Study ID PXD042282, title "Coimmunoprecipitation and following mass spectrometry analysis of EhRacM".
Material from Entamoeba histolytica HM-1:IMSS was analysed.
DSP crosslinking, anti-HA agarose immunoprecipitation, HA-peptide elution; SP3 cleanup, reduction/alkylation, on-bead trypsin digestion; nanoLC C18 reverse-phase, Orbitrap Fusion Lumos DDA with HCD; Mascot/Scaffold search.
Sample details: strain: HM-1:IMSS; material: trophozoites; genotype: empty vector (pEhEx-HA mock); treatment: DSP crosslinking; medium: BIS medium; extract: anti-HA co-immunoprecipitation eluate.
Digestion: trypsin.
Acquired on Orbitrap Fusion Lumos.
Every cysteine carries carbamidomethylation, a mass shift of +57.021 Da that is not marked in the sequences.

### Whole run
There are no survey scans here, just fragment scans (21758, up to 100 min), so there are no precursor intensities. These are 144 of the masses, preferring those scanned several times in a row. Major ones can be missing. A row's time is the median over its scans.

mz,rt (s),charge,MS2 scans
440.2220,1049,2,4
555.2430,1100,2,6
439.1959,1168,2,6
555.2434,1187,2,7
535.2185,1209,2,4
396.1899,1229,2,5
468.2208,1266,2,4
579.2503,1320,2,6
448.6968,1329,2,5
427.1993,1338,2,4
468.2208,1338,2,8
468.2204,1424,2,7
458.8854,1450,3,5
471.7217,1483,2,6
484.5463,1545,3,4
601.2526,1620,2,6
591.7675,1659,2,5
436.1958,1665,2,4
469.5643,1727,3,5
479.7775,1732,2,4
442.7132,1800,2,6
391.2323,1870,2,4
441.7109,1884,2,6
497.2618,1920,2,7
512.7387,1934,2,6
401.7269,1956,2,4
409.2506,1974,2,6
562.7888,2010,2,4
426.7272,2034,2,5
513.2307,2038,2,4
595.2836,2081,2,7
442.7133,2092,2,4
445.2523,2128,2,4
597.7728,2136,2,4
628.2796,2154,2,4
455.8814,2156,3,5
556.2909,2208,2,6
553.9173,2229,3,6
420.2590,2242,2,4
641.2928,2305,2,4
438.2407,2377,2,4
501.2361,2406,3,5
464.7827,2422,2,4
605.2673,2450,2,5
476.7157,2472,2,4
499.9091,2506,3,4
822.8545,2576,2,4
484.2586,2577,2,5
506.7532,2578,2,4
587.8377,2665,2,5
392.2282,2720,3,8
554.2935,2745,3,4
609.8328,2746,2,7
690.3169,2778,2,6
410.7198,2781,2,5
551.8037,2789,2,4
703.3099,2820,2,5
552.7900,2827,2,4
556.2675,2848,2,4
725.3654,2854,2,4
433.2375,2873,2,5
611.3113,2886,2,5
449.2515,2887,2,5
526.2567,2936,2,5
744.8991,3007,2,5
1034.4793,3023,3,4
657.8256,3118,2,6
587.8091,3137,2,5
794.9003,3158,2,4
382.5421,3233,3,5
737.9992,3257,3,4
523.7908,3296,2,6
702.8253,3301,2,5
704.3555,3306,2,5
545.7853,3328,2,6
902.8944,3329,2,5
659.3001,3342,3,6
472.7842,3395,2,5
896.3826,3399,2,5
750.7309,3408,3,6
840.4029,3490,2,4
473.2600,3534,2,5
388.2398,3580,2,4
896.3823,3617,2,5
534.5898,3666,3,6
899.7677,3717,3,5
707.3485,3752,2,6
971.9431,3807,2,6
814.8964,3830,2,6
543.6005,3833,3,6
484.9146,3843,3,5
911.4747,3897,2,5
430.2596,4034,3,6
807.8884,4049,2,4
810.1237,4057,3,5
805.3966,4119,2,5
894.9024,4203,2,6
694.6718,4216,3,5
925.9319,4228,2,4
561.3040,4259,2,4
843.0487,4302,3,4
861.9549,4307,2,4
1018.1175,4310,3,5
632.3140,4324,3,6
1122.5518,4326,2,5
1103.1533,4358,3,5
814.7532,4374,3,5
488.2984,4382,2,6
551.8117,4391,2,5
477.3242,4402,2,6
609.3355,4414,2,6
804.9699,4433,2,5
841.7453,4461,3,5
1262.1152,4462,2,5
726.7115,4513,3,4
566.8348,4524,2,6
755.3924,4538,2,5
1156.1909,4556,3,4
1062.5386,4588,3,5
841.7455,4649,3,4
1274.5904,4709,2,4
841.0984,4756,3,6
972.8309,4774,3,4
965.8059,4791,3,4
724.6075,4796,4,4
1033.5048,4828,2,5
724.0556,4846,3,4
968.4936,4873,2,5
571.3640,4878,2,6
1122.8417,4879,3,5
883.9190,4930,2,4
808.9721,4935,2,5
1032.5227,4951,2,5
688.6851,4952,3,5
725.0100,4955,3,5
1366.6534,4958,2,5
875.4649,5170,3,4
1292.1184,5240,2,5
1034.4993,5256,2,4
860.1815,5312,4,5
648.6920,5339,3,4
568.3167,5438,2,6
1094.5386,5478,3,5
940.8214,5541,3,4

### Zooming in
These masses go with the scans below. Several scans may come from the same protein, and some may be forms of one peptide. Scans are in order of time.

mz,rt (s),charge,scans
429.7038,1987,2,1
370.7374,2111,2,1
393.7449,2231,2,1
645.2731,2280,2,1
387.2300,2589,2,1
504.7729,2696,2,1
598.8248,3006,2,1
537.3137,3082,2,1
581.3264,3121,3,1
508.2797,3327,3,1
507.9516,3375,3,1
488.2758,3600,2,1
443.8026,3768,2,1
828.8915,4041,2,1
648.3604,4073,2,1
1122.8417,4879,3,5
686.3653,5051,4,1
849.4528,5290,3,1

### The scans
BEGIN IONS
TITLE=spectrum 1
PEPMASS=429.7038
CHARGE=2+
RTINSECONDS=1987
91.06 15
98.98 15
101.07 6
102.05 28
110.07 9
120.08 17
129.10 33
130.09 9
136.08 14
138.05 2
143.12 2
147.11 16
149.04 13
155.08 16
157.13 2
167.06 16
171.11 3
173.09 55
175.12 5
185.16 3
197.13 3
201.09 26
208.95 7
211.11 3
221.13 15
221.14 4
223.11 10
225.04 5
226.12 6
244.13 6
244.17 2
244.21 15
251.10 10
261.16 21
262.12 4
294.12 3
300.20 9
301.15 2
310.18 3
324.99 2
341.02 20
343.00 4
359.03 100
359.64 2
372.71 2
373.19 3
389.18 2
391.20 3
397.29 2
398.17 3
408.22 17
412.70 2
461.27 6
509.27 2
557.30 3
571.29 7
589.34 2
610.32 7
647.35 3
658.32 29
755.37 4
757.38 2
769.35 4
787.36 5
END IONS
Leading candidate: AESYFNK - confident, 99%
Source protein: Signal recognition particle subunit SRP72 (EHI_131200, C4LXI8)
Fragment ions: E immonium (102.05), F immonium (120.08), y1-H2O (129.10), y1-NH3 (130.09), Y immonium (136.08), y1 (147.11), a2 (173.09), b2 (201.09), y2-NH3 (244.13), y2 (261.16), y3-NH3 (391.20), internal SYF (398.17), y3 (408.22), y4 (571.29), y5 (658.32), y6-H2O (769.35), y6 (787.36)

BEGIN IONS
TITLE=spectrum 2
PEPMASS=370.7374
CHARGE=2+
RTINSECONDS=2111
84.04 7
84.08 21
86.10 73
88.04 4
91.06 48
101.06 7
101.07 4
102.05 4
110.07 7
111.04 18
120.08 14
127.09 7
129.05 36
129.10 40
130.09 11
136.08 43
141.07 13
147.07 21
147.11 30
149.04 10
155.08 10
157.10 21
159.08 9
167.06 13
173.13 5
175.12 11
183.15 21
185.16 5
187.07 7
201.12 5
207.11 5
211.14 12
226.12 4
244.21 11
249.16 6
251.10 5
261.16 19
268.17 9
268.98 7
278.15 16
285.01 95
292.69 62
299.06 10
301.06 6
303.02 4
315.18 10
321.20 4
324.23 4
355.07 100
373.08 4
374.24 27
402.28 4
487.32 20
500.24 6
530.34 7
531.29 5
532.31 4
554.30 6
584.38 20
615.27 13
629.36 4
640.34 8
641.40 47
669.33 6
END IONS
Leading candidate: VGPILNK - confident, 99%
Source protein: Hsc70-interacting protein, putative (EHI_158050, C4M2C4)
Fragment ions: K-NH3 immonium (84.08), L/I immonium (86.10), a2 (129.10), y1-NH3 (130.09), y1 (147.11), b2 (157.10), y2 (261.16), internal GPI (268.17), y5++ (292.69), y6++ (321.20), internal PIL (324.23), y3 (374.24), y4 (487.32), y5 (584.38), y6 (641.40)

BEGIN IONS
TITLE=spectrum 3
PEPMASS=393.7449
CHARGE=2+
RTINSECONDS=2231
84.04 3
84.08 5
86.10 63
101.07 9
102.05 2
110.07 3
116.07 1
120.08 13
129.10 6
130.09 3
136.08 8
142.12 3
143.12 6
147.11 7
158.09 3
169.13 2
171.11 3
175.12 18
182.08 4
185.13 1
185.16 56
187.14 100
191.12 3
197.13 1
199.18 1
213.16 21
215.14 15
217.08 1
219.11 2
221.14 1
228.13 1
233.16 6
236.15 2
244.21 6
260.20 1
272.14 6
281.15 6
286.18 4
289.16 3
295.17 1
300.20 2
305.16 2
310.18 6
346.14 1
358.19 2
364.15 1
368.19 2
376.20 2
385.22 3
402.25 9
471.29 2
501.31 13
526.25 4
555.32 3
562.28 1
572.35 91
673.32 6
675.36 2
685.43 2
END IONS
Leading candidate: TIAVINR - confident, 99%
Source protein: Uncharacterized protein (EHI_182980, B1N2P1)
Fragment ions: L/I immonium (86.10), internal AV-CO (143.12), y1-NH3 (158.09), internal AV (171.11), y1 (175.12), internal IA (185.13), internal VI-CO (185.16), a2 (187.14), b2-H2O (197.13), internal VI (213.16), b2 (215.14), internal IN (228.13), y2-NH3 (272.14), b3 (286.18), y2 (289.16), y3-NH3 (385.22), y3 (402.25), y4 (501.31), y5-NH3 (555.32), y5 (572.35), y6 (685.43)

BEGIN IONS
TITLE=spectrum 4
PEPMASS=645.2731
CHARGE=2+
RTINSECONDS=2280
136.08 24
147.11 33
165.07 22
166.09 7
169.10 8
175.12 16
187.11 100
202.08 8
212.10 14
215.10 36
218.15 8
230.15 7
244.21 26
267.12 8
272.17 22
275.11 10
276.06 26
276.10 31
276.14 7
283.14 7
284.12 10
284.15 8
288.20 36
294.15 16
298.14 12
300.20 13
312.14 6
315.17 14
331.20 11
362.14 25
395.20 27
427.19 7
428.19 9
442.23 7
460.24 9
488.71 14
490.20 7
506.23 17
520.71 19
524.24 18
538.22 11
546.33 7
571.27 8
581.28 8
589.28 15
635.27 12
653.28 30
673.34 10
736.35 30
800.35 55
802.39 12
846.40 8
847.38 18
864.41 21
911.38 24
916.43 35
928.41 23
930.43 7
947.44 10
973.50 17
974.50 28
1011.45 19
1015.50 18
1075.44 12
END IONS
Leading candidate: DVM[Oxidation]QFEETM[Oxidation]K - confident, 99%
Source protein: Signal recognition particle subunit SRP72 (EHI_131200, C4LXI8)
Fragment ions: y1 (147.11), a2 (187.11), b2 (215.10), y2-CH4SO (230.15), y2-H2O (276.14), y2 (294.15), b3-CH4SO (298.14), y3-CH4SO (331.20), b3 (362.14), y3 (395.20), y4-CH4SO (460.24), b4 (490.20), y4-H2O (506.23), y4 (524.24), y8++ (538.22), y5-CH4SO (589.28), y5-H2O (635.27), y5 (653.28), y6-CH4SO (736.35), y6 (800.35), y7-CH4SO (864.41), y7-NH3 (911.38), y7 (928.41), y8-CH4SO (1011.45), y8 (1075.44)
Probable co-eluting peptide: DCVNEQCIPR (2+), giving y1 (175.12), y2 (272.17), b2 (276.06), y5 (673.34), y6 (802.39), y7 (916.43), y8 (1015.50)

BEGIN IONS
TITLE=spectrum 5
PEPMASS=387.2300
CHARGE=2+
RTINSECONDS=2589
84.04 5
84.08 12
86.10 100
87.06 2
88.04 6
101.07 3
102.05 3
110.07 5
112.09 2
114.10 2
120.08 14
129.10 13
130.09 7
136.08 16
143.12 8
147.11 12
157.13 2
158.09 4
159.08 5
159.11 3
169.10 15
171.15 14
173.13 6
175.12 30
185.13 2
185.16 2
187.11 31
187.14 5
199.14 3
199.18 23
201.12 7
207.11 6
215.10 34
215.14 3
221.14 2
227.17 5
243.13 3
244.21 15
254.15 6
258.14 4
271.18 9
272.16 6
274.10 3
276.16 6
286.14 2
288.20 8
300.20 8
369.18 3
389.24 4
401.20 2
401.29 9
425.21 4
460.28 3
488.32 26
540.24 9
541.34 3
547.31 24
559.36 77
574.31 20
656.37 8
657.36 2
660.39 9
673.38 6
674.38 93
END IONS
Leading candidate: VDASILR - confident, 99%
Source protein: Uncharacterized protein (EHI_182980, B1N2P1)
Fragment ions: L/I immonium (86.10), D immonium (88.04), R-NH3 immonium (112.09), y1-NH3 (158.09), internal AS (159.08), internal SI-CO (173.13), y1 (175.12), a2 (187.11), internal IL-CO (199.18), internal SI (201.12), b2 (215.10), internal IL (227.17), internal ASI-H2O (254.15), a3 (258.14), y2-NH3 (271.18), internal ASI (272.16), internal DAS (274.10), b3 (286.14), y2 (288.20), y3 (401.29), y4 (488.32), y5-H2O (541.34), y5 (559.36), y6-H2O (656.37), y6 (674.38)

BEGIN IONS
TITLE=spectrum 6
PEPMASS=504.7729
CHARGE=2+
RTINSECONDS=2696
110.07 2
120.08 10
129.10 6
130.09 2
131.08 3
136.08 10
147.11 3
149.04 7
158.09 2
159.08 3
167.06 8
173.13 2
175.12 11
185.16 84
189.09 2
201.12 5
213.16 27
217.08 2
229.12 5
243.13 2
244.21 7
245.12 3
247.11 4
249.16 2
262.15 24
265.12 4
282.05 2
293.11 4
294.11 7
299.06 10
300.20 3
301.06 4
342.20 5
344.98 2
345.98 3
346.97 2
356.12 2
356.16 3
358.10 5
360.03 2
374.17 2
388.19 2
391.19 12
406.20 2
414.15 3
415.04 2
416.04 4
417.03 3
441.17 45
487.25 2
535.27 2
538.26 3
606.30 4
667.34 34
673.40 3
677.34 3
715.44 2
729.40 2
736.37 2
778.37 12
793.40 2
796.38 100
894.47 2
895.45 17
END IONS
Leading candidate: LVEYIESR - confident, 99%
Source protein: Uncharacterized protein (EHI_096410, C4LWF4)
Fragment ions: Y immonium (136.08), y1-NH3 (158.09), y1 (175.12), a2 (185.16), internal ES-CO (189.09), internal VE-CO (201.12), b2 (213.16), internal ES (217.08), internal VE (229.12), internal IE (243.13), y2-NH3 (245.12), y2 (262.15), internal EY-CO (265.12), internal EY (293.11), b3 (342.20), y3-NH3 (374.17), internal EYI-H2O (388.19), y3 (391.19), internal EYI (406.20), b4-H2O (487.25), y5 (667.34), y6-H2O (778.37), y6 (796.38), y7 (895.45)

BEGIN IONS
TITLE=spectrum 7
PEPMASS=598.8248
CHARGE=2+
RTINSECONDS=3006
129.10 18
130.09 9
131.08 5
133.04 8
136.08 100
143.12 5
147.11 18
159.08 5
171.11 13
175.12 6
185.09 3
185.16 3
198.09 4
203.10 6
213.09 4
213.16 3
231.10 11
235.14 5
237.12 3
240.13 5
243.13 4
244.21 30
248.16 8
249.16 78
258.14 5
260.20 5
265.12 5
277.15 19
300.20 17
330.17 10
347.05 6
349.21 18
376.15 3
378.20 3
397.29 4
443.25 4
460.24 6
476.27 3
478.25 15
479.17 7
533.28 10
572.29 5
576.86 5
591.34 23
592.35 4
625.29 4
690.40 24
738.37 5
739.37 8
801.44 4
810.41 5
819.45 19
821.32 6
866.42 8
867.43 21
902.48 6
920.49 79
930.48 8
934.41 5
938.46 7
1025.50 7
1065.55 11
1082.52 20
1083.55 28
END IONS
Leading candidate: IYTEVLETTK - confident, 99%
Source protein: Signal recognition particle subunit SRP72 (EHI_131200, C4LXI8)
Fragment ions: y1-H2O (129.10), y1-NH3 (130.09), Y immonium (136.08), y1 (147.11), internal TT-H2O (185.09), internal VL-CO (185.16), internal TT (203.10), internal TE-H2O (213.09), internal VL (213.16), internal TE (231.10), internal YT-CO (237.12), internal LE (243.13), y2 (248.16), a2 (249.16), internal YT (265.12), b2 (277.15), internal TEV (330.17), y3 (349.21), b3 (378.20), internal TEVL (443.25), y4-H2O (460.24), y4 (478.25), y9-H2O++ (533.28), y5 (591.34), y6 (690.40), y7-H2O (801.44), y7 (819.45), y8-H2O (902.48), y8 (920.49), y9-H2O (1065.55), y9 (1083.55)
Probable co-eluting peptide: IGSAGAFDESLK (2+), giving b2 (171.11), b3 (258.14), y2 (260.20), y4 (476.27), y6 (738.37), y8 (866.42)

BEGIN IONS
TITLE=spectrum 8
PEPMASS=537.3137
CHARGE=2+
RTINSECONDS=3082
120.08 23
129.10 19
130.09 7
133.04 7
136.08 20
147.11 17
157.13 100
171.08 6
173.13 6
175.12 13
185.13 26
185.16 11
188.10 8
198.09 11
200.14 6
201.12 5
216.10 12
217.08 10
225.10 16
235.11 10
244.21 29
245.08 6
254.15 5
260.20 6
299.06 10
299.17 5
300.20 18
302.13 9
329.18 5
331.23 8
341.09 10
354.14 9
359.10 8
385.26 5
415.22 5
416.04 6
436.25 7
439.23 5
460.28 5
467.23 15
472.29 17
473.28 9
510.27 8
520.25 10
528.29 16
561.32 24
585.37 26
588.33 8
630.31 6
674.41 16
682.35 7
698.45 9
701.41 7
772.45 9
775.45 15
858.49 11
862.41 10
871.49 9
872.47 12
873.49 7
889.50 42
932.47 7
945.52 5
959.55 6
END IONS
Leading candidate: AINTITEAIK - confident, 99%
Source protein: Hsc70-interacting protein, putative (EHI_158050, C4M2C4)
Fragment ions: y1-H2O (129.10), y1-NH3 (130.09), y1 (147.11), a2 (157.13), b2 (185.13), y2 (260.20), b3 (299.17), internal TEA (302.13), internal INT (329.18), y3 (331.23), internal ITEA (415.22), y8-H2O++ (436.25), y4 (460.28), y5 (561.32), y6 (674.41), y7 (775.45), y8-H2O (871.49), y8-NH3 (872.47), y8 (889.50)
Probable co-eluting peptide: QSCIISPLR (2+), giving y1 (175.12), b2 (216.10), y3 (385.26), y4 (472.29), y5 (585.37), y6 (698.45), y7 (858.49), y8 (945.52)

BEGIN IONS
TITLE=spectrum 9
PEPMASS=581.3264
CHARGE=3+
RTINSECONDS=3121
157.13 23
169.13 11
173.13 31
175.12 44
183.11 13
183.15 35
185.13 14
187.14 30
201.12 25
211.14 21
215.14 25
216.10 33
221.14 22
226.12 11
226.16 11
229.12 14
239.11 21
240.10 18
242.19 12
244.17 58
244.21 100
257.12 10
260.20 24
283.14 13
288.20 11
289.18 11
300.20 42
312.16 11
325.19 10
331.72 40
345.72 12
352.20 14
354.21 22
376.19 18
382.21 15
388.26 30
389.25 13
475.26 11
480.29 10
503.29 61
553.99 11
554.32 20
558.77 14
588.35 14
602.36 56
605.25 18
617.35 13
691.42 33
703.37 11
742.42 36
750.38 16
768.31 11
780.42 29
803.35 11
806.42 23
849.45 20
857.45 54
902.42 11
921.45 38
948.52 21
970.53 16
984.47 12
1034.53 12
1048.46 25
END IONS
Leading candidate: QQIKPIIDGM[Oxidation]VNTIR - confident, 99%
Source protein: Uncharacterized protein (EHI_182980, B1N2P1)
Fragment ions: y1 (175.12), b2-H2O (239.11), b2-NH3 (240.10), b2 (257.12), y2 (288.20), b5-H2O++ (289.18), b6-H2O++ (345.72), b3-H2O (352.20), y3 (389.25), b4-H2O (480.29), y4 (503.29), y5 (602.36), b6-NH3 (691.42), y7-CH4SO (742.42), y7 (806.42), y8-CH4SO (857.45), y8 (921.45), y9-CH4SO (970.53), y9 (1034.53)

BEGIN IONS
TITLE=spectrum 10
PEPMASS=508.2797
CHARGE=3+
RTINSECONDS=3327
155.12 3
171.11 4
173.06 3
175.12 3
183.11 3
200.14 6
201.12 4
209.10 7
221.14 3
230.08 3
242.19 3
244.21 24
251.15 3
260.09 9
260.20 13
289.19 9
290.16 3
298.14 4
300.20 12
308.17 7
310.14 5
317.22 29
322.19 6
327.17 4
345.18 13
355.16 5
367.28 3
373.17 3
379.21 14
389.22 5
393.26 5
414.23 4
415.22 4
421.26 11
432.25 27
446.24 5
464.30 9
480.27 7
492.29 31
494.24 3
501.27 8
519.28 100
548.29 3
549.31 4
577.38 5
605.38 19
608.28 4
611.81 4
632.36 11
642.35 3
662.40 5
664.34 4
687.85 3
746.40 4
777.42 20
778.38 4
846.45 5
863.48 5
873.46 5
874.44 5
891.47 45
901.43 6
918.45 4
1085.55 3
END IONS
Leading candidate: LGIHAIGDNISN[Deamidated]GLK - confident, 98%
Source protein: Uncharacterized protein (EHI_182980, B1N2P1)
Fragment ions: b2 (171.11), internal GD (173.06), internal IS-H2O (183.11), internal IS (201.12), internal HA (209.10), internal DN (230.08), y2-H2O (242.19), internal IH (251.15), internal SN[Deamidated]G (260.09), y2 (260.20), y6-NH3++ (308.17), y3 (317.22), internal IHA (322.19), internal ISN[Deamidated]G (373.17), internal GIHA (379.21), b8++ (389.22), a4 (393.26), y4-H2O (414.23), y4-NH3 (415.22), b4 (421.26), y4 (432.25), b9++ (446.24), a5 (464.30), b5 (492.29), y5-H2O (501.27), y5 (519.28), a6 (577.38), b6 (605.38), y12-NH3++ (611.81), y6 (632.36), b7 (662.40), y7 (746.40), b8 (777.42), b9-H2O (873.46), b9-NH3 (874.44), b9 (891.47), y9-NH3 (901.43), y9 (918.45), y11-NH3 (1085.55)

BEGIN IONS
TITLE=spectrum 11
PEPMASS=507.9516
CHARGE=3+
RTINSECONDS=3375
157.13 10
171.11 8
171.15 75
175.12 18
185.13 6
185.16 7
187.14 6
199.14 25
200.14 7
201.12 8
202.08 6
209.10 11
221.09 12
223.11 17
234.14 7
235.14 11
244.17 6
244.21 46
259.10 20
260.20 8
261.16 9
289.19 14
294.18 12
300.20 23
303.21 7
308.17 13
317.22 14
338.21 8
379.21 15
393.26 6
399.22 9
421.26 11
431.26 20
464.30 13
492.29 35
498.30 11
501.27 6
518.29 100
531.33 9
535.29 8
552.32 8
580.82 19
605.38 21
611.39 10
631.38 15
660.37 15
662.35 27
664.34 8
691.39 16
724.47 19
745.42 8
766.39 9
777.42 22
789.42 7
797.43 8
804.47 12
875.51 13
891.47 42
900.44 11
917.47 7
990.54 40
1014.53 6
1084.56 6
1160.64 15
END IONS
Compared with scan 10, this peptide measures about 0.98 Da lighter. Recurring here: scan 10's b2, b4, b5, b6, b8, b9, y2 and y3. Moved by the same mass: that scan's y4 to 431.26, y5 to 518.29, y6 to 631.38, y7 to 745.42, y9 to 917.47.
Leading candidate: LGIHAIGDNISNGLK - confident, 99%
Source protein: Uncharacterized protein (EHI_182980, B1N2P1)
Fragment ions: b2 (171.11), internal SNG (259.10), y2 (260.20), internal GIH (308.17), y3 (317.22), internal GIHA (379.21), a4 (393.26), b4 (421.26), y4 (431.26), a5 (464.30), b5 (492.29), y5-NH3 (501.27), y5 (518.29), b6 (605.38), y6 (631.38), y7 (745.42), b8 (777.42), b9 (891.47), y9-NH3 (900.44), y9 (917.47), y11-NH3 (1084.56)

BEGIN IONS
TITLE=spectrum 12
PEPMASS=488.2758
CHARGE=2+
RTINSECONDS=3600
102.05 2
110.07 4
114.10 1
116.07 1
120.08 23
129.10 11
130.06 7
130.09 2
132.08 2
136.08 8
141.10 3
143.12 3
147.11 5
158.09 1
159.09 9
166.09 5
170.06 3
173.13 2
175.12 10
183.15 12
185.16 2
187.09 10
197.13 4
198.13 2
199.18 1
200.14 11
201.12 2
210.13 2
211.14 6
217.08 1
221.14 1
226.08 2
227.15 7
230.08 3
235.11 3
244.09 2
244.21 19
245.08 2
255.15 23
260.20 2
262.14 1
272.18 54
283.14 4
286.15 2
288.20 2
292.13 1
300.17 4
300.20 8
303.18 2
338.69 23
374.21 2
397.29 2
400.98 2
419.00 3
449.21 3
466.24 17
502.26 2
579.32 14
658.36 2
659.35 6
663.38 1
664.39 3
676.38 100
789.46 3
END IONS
Leading candidate: WIPLYQR - confident, 99%
Source protein: Signal recognition particle subunit SRP72 (EHI_131200, C4LXI8)
Fragment ions: Y immonium (136.08), y1-NH3 (158.09), W immonium (159.09), y1 (175.12), internal IP-CO (183.15), internal IP (211.14), a2 (272.18), y2-NH3 (286.15), internal YQ (292.13), b2 (300.17), y2 (303.18), y5++ (338.69), internal PLY (374.21), y3-NH3 (449.21), y3 (466.24), internal PLYQ (502.26), y4 (579.32), y5-NH3 (659.35), y5 (676.38), y6 (789.46)

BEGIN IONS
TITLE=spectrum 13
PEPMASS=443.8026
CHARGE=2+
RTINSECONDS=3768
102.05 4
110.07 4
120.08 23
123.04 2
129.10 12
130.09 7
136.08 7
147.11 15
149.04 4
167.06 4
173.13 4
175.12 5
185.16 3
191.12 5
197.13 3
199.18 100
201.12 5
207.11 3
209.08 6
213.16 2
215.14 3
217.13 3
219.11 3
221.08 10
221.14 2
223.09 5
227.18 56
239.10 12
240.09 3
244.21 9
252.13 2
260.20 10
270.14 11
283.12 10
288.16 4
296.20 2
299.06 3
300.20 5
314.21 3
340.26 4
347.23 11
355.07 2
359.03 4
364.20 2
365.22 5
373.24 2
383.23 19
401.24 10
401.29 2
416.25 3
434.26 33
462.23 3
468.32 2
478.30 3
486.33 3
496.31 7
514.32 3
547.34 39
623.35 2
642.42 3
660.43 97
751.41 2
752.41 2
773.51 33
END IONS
Leading candidate: ILIISSIK - confident, 99%
Source protein: Signal recognition particle subunit SRP72 (EHI_131200, C4LXI8)
Fragment ions: y1-H2O (129.10), y1-NH3 (130.09), y1 (147.11), internal IS-CO (173.13), a2 (199.18), internal IS (201.12), b2 (227.18), y2 (260.20), internal ISS-H2O (270.14), internal ISS (288.16), internal IIS-H2O (296.20), internal IIS (314.21), b3 (340.26), y3 (347.23), internal IISS (401.24), y4-H2O (416.25), y4 (434.26), y5 (547.34), y6-H2O (642.42), y6 (660.43), y7 (773.51)

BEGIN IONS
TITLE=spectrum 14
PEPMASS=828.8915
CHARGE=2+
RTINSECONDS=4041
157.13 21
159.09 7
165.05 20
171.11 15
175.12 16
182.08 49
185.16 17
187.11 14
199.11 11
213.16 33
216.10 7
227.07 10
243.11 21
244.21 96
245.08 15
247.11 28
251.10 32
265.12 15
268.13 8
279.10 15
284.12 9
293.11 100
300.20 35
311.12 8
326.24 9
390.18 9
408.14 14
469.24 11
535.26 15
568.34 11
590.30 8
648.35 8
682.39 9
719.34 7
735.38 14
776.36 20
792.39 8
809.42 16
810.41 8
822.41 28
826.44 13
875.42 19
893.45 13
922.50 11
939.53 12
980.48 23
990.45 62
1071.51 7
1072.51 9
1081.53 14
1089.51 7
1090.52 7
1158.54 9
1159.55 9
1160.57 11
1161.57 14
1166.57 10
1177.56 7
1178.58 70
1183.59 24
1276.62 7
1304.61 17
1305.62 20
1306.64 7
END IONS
Leading candidate: VLLNQNSGIEDYEY - confident, 99%
Source protein: Uncharacterized protein (EHI_182980, B1N2P1)
Fragment ions: y1 (182.08), a2 (185.16), b2 (213.16), y2-H2O (293.11), y2 (311.12), b3 (326.24), internal EDY (408.14), b5 (568.34), b6 (682.39), b8-NH3 (809.42), b8 (826.44), b9-NH3 (922.50), b9 (939.53), b11-NH3 (1166.57), b11 (1183.59)

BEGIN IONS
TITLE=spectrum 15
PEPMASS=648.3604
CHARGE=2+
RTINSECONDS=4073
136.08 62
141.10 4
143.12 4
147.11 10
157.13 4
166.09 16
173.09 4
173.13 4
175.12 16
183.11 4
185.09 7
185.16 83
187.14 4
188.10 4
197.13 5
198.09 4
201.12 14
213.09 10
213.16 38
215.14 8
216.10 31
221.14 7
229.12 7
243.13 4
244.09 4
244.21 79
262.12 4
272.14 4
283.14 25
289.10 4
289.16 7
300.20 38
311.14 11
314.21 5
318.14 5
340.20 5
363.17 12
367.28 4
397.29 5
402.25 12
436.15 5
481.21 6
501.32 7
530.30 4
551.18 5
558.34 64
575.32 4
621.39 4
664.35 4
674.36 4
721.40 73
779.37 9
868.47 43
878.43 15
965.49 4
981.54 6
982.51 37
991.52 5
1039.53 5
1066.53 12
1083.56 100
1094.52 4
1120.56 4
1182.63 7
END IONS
Leading candidate: LVTNFYGVLNR - confident, 99%
Source protein: Uncharacterized protein (EHI_182980, B1N2P1)
Fragment ions: Y immonium (136.08), internal VT-CO (173.13), y1 (175.12), internal VT-H2O (183.11), a2 (185.16), internal TN-CO (188.10), internal TN-H2O (198.09), internal VT (201.12), b2 (213.16), internal TN (216.10), internal NF (262.12), y2-NH3 (272.14), internal FY-CO (283.14), y2 (289.16), internal FY (311.14), b3 (314.21), internal TNF (363.17), y3 (402.25), y4 (501.32), y5 (558.34), b5 (575.32), y6 (721.40), y7 (868.47), y8-NH3 (965.49), y8 (982.51), y9-NH3 (1066.53), y9 (1083.56), y10 (1182.63)

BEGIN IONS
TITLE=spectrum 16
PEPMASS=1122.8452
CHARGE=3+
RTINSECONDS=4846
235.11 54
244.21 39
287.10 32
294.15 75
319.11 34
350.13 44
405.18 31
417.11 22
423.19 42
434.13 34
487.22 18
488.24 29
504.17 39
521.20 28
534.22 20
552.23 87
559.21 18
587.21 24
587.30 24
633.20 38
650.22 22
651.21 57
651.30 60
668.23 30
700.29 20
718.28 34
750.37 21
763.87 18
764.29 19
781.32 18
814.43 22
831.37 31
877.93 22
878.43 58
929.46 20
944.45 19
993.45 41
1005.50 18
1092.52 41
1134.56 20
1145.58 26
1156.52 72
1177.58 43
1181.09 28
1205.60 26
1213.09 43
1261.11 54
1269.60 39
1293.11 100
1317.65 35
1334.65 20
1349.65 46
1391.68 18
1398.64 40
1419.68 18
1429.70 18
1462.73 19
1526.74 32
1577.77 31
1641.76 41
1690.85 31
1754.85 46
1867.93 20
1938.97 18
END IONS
Leading candidate: NVQIKEDEERSHIACFINMCNNIEQM[Oxidation]K - possible, 45%; else YEFVNKFMMQCFENLNTNCCNFTKVK - unlikely, 10%
Different peptides fit this precursor.
Source protein: Protein kinase domain containing protein (EHI_051900, C4LY81), if the peptide is right
Fragment ions, taking the likeliest candidate: y2 (294.15), y3-NH3 (405.18), y4-NH3 (534.22), b18++ (1092.52)
Probable co-eluting peptide: SFDNGM[Oxidation]ICASEQAAIIDKEIYDQVVEEM[Oxidation]K (3+), giving b2 (235.11), b3 (350.13), y3 (423.19), b5 (521.20), y4 (552.23), y5 (651.30), b6 (668.23), y6 (750.37), b7 (781.32), y7 (878.43), y8 (993.45), y9 (1156.52), y10 (1269.60), y11 (1398.64), y12 (1526.74), y13 (1641.76), y14 (1754.85), y15 (1867.93), y16 (1938.97)

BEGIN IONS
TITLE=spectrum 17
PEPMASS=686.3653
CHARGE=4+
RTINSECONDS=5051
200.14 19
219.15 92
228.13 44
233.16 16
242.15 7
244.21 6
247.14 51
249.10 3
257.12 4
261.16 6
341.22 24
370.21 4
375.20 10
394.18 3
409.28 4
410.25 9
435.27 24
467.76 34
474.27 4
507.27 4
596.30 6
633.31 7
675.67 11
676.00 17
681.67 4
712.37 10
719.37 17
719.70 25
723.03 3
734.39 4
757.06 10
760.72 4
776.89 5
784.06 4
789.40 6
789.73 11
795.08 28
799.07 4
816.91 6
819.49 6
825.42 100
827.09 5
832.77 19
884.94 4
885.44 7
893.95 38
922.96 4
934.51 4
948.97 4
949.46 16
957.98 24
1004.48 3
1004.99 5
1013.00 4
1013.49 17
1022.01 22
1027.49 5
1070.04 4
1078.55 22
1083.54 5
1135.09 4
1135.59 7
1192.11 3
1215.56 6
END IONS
Leading candidate: VFINLLQQHPEFLNDDRLDFLR - confident, 99%
Source protein: Hsc70-interacting protein, putative (EHI_158050, C4M2C4)
Fragment ions: internal IN-CO (200.14), a2 (219.15), internal IN (228.13), internal FI-CO (233.16), internal LQ (242.15), b2 (247.14), internal QQ (257.12), internal FI (261.16), internal INL (341.22), internal LQQ (370.21), internal FIN (375.20), internal QQH (394.18), y6++ (410.25), y3 (435.27), y7++ (467.76), b4 (474.27), internal LQQH (507.27), y14+++ (596.30), y16+++ (681.67), y11++ (712.37), y17+++ (719.37), y17+++ isotope (719.70), y18+++ (757.06), y12++ (776.89), y19+++ (795.08), y13-NH3++ (816.91), y6 (819.49), y13++ (825.42), y20+++ (832.77), y14-H2O++ (884.94), y14-NH3++ (885.44), y14++ (893.95), y7 (934.51), y15-H2O++ (948.97), y15-NH3++ (949.46), y15++ (957.98), y16-H2O++ (1013.00), y16-NH3++ (1013.49), y16++ (1022.01), y17-NH3++ (1070.04), y17++ (1078.55), y18++ (1135.09), y18++ isotope (1135.59), y19++ (1192.11)

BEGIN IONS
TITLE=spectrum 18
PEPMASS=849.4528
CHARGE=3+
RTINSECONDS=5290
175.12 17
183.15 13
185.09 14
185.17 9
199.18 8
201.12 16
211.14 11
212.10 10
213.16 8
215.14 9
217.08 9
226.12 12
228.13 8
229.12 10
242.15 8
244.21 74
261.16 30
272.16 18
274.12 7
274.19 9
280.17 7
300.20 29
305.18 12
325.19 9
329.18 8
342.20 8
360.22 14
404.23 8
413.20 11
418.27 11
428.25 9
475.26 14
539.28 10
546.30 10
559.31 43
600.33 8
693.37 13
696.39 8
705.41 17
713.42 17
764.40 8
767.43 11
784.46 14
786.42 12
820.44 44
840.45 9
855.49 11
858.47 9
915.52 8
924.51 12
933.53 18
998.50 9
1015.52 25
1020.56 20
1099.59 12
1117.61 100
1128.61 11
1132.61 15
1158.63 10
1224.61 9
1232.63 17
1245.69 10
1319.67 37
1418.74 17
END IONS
Leading candidate: TGILTNLAACIVSDPSIDSSLLGTK - confident, 99%
Source protein: Signal recognition particle subunit SRP72 (EHI_131200, C4LXI8)
Fragment ions: internal PS (185.09), internal IV-CO (185.17), y4-NH3++ (201.12), internal IV (213.16), internal LT (215.14), internal NL (228.13), internal ID (229.12), b3 (272.16), internal CI (274.12), y3 (305.18), internal LTN (329.18), internal DPSI (413.20), y4 (418.27), y11++ (559.31), b6 (600.33), b7-NH3 (696.39), y7 (705.41), b7 (713.42), b8-NH3 (767.43), b8 (784.46), y8 (820.44), b9 (855.49), y9-H2O (915.52), y9 (933.53), b10-NH3 (998.50), b10 (1015.52), y10 (1020.56), y11-H2O (1099.59), y11 (1117.61), b11 (1128.61), y12 (1232.63), y13 (1319.67), y14 (1418.74)

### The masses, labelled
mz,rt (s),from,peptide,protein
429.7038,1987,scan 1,AESYFNK,Signal recognition particle subunit SRP72 (C4LXI8)
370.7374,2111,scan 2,VGPILNK,"Hsc70-interacting protein, putative (C4M2C4)"
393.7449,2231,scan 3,TIAVINR,Uncharacterized protein (B1N2P1)
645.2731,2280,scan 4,DVM[Oxidation]QFEETM[Oxidation]K,Signal recognition particle subunit SRP72 (C4LXI8)
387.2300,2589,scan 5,VDASILR,Uncharacterized protein (B1N2P1)
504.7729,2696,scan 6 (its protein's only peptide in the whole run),LVEYIESR,Uncharacterized protein (C4LWF4) (rests on one peptide)
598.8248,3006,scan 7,IYTEVLETTK,Signal recognition particle subunit SRP72 (C4LXI8)
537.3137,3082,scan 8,AINTITEAIK,"Hsc70-interacting protein, putative (C4M2C4)"
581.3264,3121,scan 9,QQIKPIIDGM[Oxidation]VNTIR,Uncharacterized protein (B1N2P1)
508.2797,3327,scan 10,LGIHAIGDNISN[Deamidated]GLK,Uncharacterized protein (B1N2P1)
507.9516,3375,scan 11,LGIHAIGDNISNGLK,Uncharacterized protein (B1N2P1)
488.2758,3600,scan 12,WIPLYQR,Signal recognition particle subunit SRP72 (C4LXI8)
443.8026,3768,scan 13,ILIISSIK,Signal recognition particle subunit SRP72 (C4LXI8)
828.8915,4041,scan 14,VLLNQNSGIEDYEY,Uncharacterized protein (B1N2P1)
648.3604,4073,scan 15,LVTNFYGVLNR,Uncharacterized protein (B1N2P1)
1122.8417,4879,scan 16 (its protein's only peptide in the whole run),NVQIKEDEERSHIACFINMCNNIEQM[Oxidation]K (only a guess),"Protein kinase domain containing protein (C4LY81), if the peptide is right (rests on one peptide)"
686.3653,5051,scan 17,VFINLLQQHPEFLNDDRLDFLR,"Hsc70-interacting protein, putative (C4M2C4)"
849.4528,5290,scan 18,TGILTNLAACIVSDPSIDSSLLGTK,Signal recognition particle subunit SRP72 (C4LXI8)

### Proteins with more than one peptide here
- Scans 1, 4, 7, 12, 13 and 18: 6 peptides of Signal recognition particle subunit SRP72 (EHI_131200, C4LXI8). These scans cover residues 16-23, 27-36, 87-96, 100-124, 149-155 and 218-224 of its 234 residues.
- Scans 2, 8 and 17: 3 peptides of Hsc70-interacting protein, putative (EHI_158050, C4M2C4). These scans cover residues 16-37, 132-141 and 342-348 of its 359 residues.
- Scans 3, 5, 9, 10, 11, 14 and 15: 6 peptides of Uncharacterized protein (EHI_182980, B1N2P1). These scans cover residues 48-54, 77-83, 123-137, 150-160, 181-195 and 280-293 of its 293 residues.